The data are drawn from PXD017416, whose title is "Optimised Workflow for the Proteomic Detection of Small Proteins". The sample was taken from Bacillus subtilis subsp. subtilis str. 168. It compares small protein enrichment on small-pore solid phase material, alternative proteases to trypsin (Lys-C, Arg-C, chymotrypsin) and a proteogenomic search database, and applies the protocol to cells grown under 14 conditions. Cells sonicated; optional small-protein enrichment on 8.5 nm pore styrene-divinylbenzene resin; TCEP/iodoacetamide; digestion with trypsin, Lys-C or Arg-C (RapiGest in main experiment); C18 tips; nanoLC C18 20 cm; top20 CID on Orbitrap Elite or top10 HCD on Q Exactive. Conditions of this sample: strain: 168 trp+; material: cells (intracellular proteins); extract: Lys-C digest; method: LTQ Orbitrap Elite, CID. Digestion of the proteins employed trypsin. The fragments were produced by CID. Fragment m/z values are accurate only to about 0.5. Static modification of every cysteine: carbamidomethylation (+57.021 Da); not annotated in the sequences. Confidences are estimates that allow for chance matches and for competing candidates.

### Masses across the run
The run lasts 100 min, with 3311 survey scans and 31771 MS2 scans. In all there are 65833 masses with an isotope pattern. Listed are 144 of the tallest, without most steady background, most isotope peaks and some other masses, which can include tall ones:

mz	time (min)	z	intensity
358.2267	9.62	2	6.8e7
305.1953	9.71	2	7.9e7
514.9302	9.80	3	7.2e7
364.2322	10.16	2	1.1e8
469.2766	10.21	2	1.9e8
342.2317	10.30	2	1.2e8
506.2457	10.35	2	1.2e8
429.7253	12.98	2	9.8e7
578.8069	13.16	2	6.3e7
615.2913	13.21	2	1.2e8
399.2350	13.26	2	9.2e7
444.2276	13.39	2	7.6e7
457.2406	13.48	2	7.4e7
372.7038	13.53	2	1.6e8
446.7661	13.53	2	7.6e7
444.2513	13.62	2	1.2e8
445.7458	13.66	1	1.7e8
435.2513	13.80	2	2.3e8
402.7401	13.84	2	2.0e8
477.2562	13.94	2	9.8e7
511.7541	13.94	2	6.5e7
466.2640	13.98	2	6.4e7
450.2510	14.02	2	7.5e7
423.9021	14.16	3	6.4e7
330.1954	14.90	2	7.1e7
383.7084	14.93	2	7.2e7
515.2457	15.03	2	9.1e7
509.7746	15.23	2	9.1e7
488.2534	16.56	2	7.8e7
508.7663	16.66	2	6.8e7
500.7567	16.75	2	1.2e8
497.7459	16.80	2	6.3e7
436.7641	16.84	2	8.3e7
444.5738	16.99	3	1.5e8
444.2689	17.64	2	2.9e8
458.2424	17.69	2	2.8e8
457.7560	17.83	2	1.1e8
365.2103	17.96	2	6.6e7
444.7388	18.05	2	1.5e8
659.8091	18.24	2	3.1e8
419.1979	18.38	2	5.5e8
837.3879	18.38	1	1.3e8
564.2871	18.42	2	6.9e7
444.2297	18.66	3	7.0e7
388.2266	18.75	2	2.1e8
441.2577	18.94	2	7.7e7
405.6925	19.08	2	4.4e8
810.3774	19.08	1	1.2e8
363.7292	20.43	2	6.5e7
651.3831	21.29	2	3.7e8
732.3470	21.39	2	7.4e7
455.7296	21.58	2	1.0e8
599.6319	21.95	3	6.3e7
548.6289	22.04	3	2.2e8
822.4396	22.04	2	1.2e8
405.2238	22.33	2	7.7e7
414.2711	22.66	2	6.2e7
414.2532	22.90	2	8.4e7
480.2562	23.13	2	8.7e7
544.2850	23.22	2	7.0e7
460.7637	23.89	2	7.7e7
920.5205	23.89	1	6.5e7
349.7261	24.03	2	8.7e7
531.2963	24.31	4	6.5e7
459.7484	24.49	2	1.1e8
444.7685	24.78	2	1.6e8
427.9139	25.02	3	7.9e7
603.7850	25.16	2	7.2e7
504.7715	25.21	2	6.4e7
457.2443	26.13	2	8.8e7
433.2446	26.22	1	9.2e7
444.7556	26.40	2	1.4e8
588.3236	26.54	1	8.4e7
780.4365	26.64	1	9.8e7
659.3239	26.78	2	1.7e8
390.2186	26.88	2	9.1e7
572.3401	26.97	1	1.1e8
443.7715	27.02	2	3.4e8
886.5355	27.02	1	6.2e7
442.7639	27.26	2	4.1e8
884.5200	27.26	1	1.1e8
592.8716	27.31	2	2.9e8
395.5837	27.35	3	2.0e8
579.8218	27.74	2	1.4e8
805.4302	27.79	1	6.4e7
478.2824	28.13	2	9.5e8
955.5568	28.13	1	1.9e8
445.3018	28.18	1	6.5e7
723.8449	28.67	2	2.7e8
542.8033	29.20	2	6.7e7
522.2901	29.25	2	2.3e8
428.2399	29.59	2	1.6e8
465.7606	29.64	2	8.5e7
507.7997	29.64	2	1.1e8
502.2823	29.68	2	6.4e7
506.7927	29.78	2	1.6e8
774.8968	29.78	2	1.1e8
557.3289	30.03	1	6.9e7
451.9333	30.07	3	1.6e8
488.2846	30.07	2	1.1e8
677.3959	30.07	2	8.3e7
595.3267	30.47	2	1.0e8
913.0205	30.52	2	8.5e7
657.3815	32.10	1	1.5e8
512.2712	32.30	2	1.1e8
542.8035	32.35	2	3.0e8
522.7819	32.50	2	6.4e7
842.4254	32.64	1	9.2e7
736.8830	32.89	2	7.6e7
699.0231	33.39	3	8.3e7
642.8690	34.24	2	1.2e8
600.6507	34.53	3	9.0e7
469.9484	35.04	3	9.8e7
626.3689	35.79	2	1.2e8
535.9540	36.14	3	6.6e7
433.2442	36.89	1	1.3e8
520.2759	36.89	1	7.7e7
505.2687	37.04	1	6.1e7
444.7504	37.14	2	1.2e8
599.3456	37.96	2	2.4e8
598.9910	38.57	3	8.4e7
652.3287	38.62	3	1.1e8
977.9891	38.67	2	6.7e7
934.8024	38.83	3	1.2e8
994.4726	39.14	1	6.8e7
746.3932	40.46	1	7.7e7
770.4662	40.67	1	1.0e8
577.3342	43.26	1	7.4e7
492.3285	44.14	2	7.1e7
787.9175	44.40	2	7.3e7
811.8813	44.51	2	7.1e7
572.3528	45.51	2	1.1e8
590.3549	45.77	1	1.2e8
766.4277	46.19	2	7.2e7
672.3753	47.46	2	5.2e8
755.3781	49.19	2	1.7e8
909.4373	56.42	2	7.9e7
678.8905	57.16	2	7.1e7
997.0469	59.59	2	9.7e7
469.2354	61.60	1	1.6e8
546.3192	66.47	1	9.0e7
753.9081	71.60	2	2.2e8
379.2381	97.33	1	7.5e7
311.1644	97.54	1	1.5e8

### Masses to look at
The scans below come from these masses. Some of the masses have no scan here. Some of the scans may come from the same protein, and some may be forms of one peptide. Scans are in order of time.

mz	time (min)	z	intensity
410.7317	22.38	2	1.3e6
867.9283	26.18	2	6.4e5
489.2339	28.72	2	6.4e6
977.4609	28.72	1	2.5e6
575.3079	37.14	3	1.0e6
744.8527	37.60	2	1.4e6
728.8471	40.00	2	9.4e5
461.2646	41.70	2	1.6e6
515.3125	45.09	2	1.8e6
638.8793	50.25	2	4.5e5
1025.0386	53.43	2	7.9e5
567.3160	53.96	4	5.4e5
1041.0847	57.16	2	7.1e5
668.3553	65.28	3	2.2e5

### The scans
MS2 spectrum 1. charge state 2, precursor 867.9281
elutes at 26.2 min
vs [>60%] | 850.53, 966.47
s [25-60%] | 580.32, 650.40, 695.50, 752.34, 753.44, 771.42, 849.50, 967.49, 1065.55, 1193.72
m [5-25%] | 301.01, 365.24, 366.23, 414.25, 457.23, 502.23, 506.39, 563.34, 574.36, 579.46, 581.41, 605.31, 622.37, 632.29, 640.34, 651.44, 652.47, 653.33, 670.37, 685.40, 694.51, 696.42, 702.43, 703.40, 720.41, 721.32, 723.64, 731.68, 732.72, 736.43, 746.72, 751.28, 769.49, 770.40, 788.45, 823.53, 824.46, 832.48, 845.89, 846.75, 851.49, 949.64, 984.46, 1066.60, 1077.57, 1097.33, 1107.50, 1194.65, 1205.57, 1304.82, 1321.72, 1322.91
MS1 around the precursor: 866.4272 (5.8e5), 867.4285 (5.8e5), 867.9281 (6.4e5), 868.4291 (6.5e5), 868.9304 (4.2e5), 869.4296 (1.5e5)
Peptide call: NEGLQQVSQTSSDITK (0.99)
From: Methyl-accepting chemotaxis protein McpB (mcpB, P39215)
Fragment ions: 563.34 [y(5)], 650.40 [y(6)], 966.47 [y(9)], 1065.55 [y(10)], 1193.72 [y(11)], 1321.72 [y(12)], 746.72 [y(14)^2+], 301.01 [b(3)], 414.25 [b(4)], 670.37 [b(6)], 769.49 [b(7)], 984.46 [b(9)], 632.29 [y(6)-H2O], 949.64 [y(9)-NH3], 653.33 [b(6)-NH3], 752.34 [b(7)-NH3], 751.28 [y(7) or b(7)-H2O], 651.44 [y(6) 13C], 770.40 [b(7) 13C], 967.49 [y(9) 13C], 1066.60 [y(10) 13C], 1194.65 [y(11) 13C], 1322.91 [y(12) 13C]

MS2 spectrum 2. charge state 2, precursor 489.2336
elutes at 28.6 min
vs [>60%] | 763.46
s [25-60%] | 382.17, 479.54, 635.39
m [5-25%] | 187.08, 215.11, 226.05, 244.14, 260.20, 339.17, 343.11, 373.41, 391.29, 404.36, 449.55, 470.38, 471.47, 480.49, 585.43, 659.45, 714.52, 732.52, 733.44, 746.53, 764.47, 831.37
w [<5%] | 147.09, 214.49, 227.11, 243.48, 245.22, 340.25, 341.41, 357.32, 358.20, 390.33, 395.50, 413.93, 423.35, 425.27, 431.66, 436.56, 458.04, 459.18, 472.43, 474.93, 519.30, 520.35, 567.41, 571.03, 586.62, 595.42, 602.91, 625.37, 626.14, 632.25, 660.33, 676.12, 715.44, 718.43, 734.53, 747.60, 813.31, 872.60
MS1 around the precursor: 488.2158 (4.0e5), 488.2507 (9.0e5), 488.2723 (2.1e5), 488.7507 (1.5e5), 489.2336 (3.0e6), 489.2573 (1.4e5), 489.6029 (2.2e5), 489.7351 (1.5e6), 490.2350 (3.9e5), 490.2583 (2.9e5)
Peptide call: DVQDEMLK (0.99)
From: 3-oxoacyl-[acyl-carrier-protein] reductase FabG (fabG, P51831)
Fragment ions: 147.09 [y(1)], 260.20 [y(2)], 391.29 [y(3)], 635.39 [y(5)], 763.46 [y(6)], 382.17 [y(6)^2+], 215.11 [b(2)], 343.11 [b(3)], 718.43 [b(6)], 831.37 [b(7)], 813.31 [b(7)-H2O], 187.08 [a(2)], 764.47 [y(6) 13C]

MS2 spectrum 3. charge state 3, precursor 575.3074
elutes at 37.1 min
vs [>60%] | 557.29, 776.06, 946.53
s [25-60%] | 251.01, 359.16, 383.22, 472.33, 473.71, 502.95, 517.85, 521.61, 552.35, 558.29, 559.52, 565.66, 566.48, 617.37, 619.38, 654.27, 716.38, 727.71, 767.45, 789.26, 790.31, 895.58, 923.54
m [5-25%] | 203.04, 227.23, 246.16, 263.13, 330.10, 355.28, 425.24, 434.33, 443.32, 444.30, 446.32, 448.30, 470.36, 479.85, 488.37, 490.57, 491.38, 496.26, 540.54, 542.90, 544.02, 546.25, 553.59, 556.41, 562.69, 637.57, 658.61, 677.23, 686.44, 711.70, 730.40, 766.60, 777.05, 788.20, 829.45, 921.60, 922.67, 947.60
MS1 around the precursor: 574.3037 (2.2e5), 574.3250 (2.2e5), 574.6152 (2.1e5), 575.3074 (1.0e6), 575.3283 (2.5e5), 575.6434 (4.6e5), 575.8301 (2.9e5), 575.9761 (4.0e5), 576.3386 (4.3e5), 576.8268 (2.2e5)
Peptide call: APRQIAEEIVAHFDK (0.99)
From: Arginine--tRNA ligase (argS, P46906)
Fragment ions: 546.25 [y(4)], 617.37 [y(5)], 716.38 [y(6)], 829.45 [y(7)], 479.85 [y(8)^2+], 227.23 [b(4)^2+], 637.57 [b(6)], 766.60 [b(7)], 895.58 [b(8)], 448.30 [b(8)^2+], 658.61 [b(12)^2+], 789.26 [b(14)^2+], 619.38 [b(6)-H2O]

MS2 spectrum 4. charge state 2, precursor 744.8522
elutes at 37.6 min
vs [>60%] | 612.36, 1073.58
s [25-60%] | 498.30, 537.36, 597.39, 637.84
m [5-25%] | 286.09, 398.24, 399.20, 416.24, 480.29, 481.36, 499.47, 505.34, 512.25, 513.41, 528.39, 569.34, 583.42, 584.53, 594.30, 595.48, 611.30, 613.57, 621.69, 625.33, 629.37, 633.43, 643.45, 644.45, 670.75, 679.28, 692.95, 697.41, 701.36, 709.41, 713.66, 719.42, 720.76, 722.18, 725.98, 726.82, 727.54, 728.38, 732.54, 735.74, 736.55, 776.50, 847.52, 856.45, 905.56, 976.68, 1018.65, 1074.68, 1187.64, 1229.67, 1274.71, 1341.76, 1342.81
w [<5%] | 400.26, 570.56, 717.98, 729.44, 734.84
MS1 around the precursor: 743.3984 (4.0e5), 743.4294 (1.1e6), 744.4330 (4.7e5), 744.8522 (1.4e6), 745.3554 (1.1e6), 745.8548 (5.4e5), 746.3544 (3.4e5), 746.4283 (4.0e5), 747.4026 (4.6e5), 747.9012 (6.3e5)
Peptide call: DVSNPEDVQNMIK (0.99)
From: 3-oxoacyl-[acyl-carrier-protein] reductase FabG (fabG, P51831)
Fragment ions: 505.34 [y(4)], 633.43 [y(5)], 732.54 [y(6)], 847.52 [y(7)], 976.68 [y(8)], 1073.58 [y(9)], 537.36 [y(9)^2+], 1187.64 [y(10)], 594.30 [y(10)^2+], 1274.71 [y(11)], 637.84 [y(11)^2+], 416.24 [b(4)], 513.41 [b(5)], 856.45 [b(8)], 1229.67 [b(11)], 1342.81 [b(12)], 528.39 [y(9)-H2O^2+], 398.24 [b(4)-H2O], 625.33 [b(6)-NH3], 735.74 [precursor-H2O^2+], 1074.68 [y(9) 13C]

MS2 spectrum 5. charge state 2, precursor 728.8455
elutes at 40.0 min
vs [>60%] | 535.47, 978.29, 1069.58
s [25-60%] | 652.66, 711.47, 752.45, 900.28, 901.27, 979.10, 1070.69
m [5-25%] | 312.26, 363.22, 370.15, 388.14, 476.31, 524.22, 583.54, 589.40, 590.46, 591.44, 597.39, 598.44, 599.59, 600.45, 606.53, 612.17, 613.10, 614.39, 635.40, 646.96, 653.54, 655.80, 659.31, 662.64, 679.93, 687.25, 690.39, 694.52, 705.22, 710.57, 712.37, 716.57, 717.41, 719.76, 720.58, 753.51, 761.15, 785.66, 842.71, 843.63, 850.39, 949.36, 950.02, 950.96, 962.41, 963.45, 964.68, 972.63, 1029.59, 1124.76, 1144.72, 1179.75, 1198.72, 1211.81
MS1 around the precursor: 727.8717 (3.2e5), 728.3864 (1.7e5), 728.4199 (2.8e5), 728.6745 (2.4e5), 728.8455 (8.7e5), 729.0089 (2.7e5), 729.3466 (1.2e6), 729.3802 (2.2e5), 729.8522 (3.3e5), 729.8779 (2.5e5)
Peptide call: EEEPGYYLLESK (0.99)
From: Putative lipoprotein YvcA (yvcA, O06965)
Fragment ions: 363.22 [y(3)], 476.31 [y(4)], 589.40 [y(5)], 752.45 [y(6)], 972.63 [y(8)], 1069.58 [y(9)], 535.47 [y(9)^2+], 1198.72 [y(10)], 388.14 [b(3)], 705.22 [b(6)], 370.15 [b(3)-H2O], 524.22 [b(5)-H2O], 687.25 [b(6)-H2O], 850.39 [b(7)-H2O], 963.45 [b(8)-H2O], 719.76 [precursor-H2O^2+], 753.51 [y(6) 13C], 1070.69 [y(9) 13C]

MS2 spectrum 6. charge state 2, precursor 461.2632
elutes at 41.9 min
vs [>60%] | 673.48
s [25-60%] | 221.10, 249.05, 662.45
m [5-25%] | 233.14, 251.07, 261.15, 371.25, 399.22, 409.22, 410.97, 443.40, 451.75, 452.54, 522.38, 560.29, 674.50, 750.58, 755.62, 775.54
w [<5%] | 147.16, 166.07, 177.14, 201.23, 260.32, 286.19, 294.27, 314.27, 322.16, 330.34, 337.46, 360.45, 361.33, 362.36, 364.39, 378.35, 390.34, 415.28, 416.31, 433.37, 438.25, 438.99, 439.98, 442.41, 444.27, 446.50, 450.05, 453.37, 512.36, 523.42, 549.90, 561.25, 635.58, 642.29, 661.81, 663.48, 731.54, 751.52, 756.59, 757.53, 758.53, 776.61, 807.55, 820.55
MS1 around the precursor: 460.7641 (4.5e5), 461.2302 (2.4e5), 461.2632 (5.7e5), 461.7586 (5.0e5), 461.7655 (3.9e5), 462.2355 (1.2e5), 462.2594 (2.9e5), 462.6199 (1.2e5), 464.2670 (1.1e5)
Peptide call: TFINWLK (0.99)
From: Methyl-accepting chemotaxis protein McpB (mcpB, P39215)
Fragment ions: 147.16 [y(1)], 446.50 [y(3)], 560.29 [y(4)], 673.48 [y(5)], 820.55 [y(6)], 410.97 [y(6)^2+], 249.05 [b(2)], 362.36 [b(3)], 662.45 [b(5)], 775.54 [b(6)], 757.53 [b(6)-H2O], 221.10 [a(2)], 452.54 [precursor-H2O^2+], 561.25 [y(4) 13C], 663.48 [b(5) 13C], 674.50 [y(5) 13C], 776.61 [b(6) 13C]

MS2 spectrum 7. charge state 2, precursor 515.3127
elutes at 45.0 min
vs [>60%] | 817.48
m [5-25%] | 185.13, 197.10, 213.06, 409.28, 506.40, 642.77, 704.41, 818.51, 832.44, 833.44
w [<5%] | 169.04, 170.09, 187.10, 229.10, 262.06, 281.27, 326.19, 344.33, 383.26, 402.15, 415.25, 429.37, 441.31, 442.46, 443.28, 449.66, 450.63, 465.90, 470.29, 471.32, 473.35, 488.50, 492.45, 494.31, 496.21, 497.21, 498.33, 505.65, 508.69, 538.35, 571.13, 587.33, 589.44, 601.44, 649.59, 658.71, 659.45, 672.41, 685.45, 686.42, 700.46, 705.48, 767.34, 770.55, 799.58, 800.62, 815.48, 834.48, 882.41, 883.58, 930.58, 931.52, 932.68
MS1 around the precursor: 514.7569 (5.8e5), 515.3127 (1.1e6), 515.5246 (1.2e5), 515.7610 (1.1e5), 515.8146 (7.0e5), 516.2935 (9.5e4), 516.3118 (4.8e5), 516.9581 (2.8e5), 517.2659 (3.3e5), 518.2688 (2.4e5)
Peptide call: LVIDDTLIK (0.98)
From: Uncharacterized protein (J5227_03845, A0A8B5NX09)
Fragment ions: 589.44 [y(5)], 704.41 [y(6)], 817.48 [y(7)], 409.28 [y(7)^2+], 213.06 [b(2)], 326.19 [b(3)], 441.31 [b(4)], 538.35 [b(5)-H2O], 185.13 [a(2)], 506.40 [precursor-H2O^2+], 442.46 [b(4) 13C], 705.48 [y(6) 13C], 818.51 [y(7) 13C]

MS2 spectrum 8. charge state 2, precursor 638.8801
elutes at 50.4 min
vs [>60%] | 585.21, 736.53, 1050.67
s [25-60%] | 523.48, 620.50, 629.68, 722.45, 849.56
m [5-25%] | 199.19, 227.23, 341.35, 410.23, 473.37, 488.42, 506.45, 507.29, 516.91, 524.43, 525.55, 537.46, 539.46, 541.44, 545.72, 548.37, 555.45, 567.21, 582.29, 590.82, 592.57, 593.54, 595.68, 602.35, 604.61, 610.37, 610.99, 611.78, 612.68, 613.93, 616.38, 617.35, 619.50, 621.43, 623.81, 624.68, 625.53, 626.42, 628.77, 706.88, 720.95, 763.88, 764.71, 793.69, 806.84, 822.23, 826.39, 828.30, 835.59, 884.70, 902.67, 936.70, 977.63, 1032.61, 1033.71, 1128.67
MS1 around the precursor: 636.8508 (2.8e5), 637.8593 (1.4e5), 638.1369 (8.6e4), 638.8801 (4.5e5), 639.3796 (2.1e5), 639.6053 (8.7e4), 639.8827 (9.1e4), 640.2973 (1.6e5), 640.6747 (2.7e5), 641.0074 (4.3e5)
Peptide call: LINSITFLIDK (0.99)
From: Putative lipoprotein YvcA (yvcA, O06965)
Fragment ions: 488.42 [y(4)], 736.53 [y(6)], 849.56 [y(7)], 936.70 [y(8)], 1050.67 [y(9)], 227.23 [b(2)], 341.35 [b(3)], 541.44 [b(5)], 902.67 [b(8)], 410.23 [b(4)-H2O], 523.48 [b(5)-H2O], 884.70 [b(8)-H2O], 199.19 [a(2)], 629.68 [precursor-H2O^2+]

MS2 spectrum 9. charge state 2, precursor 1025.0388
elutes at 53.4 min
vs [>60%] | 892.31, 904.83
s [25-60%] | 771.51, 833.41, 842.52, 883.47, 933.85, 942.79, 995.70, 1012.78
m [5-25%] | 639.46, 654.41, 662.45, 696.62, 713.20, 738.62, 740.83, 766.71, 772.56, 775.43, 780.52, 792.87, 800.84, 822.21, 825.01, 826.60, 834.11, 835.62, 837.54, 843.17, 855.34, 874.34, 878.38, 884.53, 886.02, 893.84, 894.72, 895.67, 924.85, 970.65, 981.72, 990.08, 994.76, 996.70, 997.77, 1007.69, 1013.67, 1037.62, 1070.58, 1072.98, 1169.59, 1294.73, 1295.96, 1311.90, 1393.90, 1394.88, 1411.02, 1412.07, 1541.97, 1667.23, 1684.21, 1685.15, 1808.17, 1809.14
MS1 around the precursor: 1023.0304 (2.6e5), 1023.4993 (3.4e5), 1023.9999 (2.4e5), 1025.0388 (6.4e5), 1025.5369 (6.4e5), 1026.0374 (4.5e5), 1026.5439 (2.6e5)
Peptide call: QIPLARFGEPSDVSSVVTF (0.99)
From: 3-oxoacyl-[acyl-carrier-protein] reductase FabG (fabG, P51831)
Fragment ions: 639.46 [y(6)], 738.62 [y(7)], 1037.62 [y(10)], 1808.17 [y(17)], 904.83 [y(17)^2+], 826.60 [b(7)], 883.47 [b(8)], 1012.78 [b(9)], 1311.90 [b(12)], 1411.02 [b(13)], 1684.21 [b(16)], 892.31 [b(17)^2+], 942.79 [b(18)^2+], 835.62 [y(8)-H2O], 662.45 [b(6)-NH3], 994.76 [b(9)-H2O], 995.70 [b(9)-NH3], 1294.73 [b(12)-NH3], 1393.90 [b(13)-NH3], 933.85 [b(18)-H2O^2+], 884.53 [b(8) 13C], 996.70 [b(9)-NH3 13C], 1013.67 [b(9) 13C], 1394.88 [b(13)-NH3 13C], 1412.07 [b(13) 13C], 1685.15 [b(16) 13C], 1809.14 [y(17) 13C]

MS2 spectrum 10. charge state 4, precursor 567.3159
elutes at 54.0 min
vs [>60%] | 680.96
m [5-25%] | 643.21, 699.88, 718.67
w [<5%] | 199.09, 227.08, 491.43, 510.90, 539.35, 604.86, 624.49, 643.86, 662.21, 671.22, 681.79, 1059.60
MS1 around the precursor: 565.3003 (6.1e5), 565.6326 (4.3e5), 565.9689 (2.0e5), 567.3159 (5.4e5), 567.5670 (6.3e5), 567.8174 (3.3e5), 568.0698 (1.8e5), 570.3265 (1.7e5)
Peptide call: none found

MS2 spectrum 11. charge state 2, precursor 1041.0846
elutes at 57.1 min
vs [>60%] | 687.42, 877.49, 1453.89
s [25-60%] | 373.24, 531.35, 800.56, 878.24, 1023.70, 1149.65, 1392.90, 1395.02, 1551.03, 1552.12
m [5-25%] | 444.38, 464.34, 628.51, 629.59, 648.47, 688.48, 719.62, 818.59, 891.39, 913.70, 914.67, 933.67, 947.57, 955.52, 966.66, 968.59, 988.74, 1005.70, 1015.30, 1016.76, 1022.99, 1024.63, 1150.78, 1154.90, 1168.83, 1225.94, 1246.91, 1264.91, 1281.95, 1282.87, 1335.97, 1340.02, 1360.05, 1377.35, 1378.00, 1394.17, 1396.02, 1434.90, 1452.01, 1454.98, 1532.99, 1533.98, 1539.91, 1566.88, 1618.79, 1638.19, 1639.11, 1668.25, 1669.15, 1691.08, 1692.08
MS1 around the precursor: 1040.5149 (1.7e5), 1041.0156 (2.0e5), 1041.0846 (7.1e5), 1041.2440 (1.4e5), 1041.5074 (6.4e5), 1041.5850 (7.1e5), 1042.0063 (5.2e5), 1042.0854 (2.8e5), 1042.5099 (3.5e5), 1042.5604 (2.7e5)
Peptide call: ATQITLNNALQLIGVSAPEK (0.99)
From: Arginine--tRNA ligase (argS, P46906)
Fragment ions: 373.24 [y(3)], 444.38 [y(4)], 531.35 [y(5)], 687.42 [y(7)], 800.56 [y(8)], 913.70 [y(9)], 1154.90 [y(11)], 1225.94 [y(12)], 1340.02 [y(13)], 1453.89 [y(14)], 1566.88 [y(15)], 1668.25 [y(16)], 891.39 [y(17)^2+], 1005.70 [y(19)^2+], 628.51 [b(6)], 1168.83 [b(11)], 1281.95 [b(12)], 1395.02 [b(13)], 1452.01 [b(14)], 1551.03 [b(15)], 1638.19 [b(16)], 1264.91 [b(12)-NH3], 1378.00 [b(13)-NH3], 1434.90 [b(14)-NH3], 1532.99 [b(15)-H2O], 1533.98 [b(15)-NH3], 1691.08 [b(17)-H2O], 1023.70 [b(10)-NH3 or y(10)-H2O], 688.48 [y(7) 13C], 914.67 [y(9) 13C], 1282.87 [b(12) 13C], 1396.02 [b(13) 13C], 1454.98 [y(14) 13C], 1552.12 [b(15) 13C], 1639.11 [b(16) 13C], 1669.15 [y(16) 13C]

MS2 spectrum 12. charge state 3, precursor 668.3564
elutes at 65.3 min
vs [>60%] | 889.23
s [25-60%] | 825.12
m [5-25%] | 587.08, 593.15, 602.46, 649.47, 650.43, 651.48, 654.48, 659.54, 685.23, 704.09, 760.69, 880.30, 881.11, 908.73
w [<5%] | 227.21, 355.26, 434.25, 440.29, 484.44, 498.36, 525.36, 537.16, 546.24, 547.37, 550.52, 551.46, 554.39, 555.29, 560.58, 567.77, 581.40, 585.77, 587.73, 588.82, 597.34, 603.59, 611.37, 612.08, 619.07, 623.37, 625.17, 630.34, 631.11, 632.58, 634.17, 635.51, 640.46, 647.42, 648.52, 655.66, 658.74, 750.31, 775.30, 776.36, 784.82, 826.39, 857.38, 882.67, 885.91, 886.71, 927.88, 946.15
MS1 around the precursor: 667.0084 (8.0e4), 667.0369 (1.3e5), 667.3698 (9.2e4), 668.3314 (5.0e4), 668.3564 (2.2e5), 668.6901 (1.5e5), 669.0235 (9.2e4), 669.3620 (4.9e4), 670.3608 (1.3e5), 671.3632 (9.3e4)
Peptide call: LIQEIVAEIDTSLHM(+15.99)FK (0.98)
From: Methyl-accepting chemotaxis protein McpB (mcpB, P39215)
Fragment ions: 654.48 [y(11)^2+], 704.09 [y(12)^2+], 825.12 [y(14)^2+], 889.23 [y(15)^2+], 593.15 [y(15)^3+], 227.21 [b(2)], 355.26 [b(3)], 597.34 [b(5)], 587.08 [y(15)-H2O^3+], 880.30 [y(15)-H2O^2+ or y(15)-NH3^2+]

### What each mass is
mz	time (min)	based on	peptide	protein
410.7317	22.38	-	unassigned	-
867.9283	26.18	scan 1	NEGLQQVSQTSSDITK	mcpB
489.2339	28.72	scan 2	DVQDEMLK	fabG
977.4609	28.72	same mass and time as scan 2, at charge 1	DVQDEMLK	fabG
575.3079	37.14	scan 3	APRQIAEEIVAHFDK	argS
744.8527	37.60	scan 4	DVSNPEDVQNMIK	fabG
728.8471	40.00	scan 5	EEEPGYYLLESK	yvcA
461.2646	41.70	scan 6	TFINWLK	mcpB
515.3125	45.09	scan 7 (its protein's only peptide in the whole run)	LVIDDTLIK	Uncharacterized protein (A0A8B5NX09) (rests on one peptide)
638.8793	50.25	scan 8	LINSITFLIDK	yvcA
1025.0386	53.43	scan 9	QIPLARFGEPSDVSSVVTF	fabG
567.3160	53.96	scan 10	unassigned	-
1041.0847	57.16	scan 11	ATQITLNNALQLIGVSAPEK	argS
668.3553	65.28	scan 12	LIQEIVAEIDTSLHM(+15.99)FK	mcpB

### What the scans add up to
- Scans 1, 6 and 12: 3 peptides of Methyl-accepting chemotaxis protein McpB (mcpB, P39215). These scans cover residues 3-9, 415-430 and 536-552 of its 662 residues.
- Scans 2, 4 and 9: 3 peptides of 3-oxoacyl-[acyl-carrier-protein] reductase FabG (fabG, P51831). These scans cover residues 62-74 and 198-224 of its 246 residues.
- Scans 3 and 11: 2 peptides of Arginine--tRNA ligase (argS, P46906). These scans cover residues 61-75 and 536-555 of its 556 residues.
- Scans 5 and 8: 2 peptides of Putative lipoprotein YvcA (yvcA, O06965). These scans cover residues 67-78 and 228-238 of its 241 residues.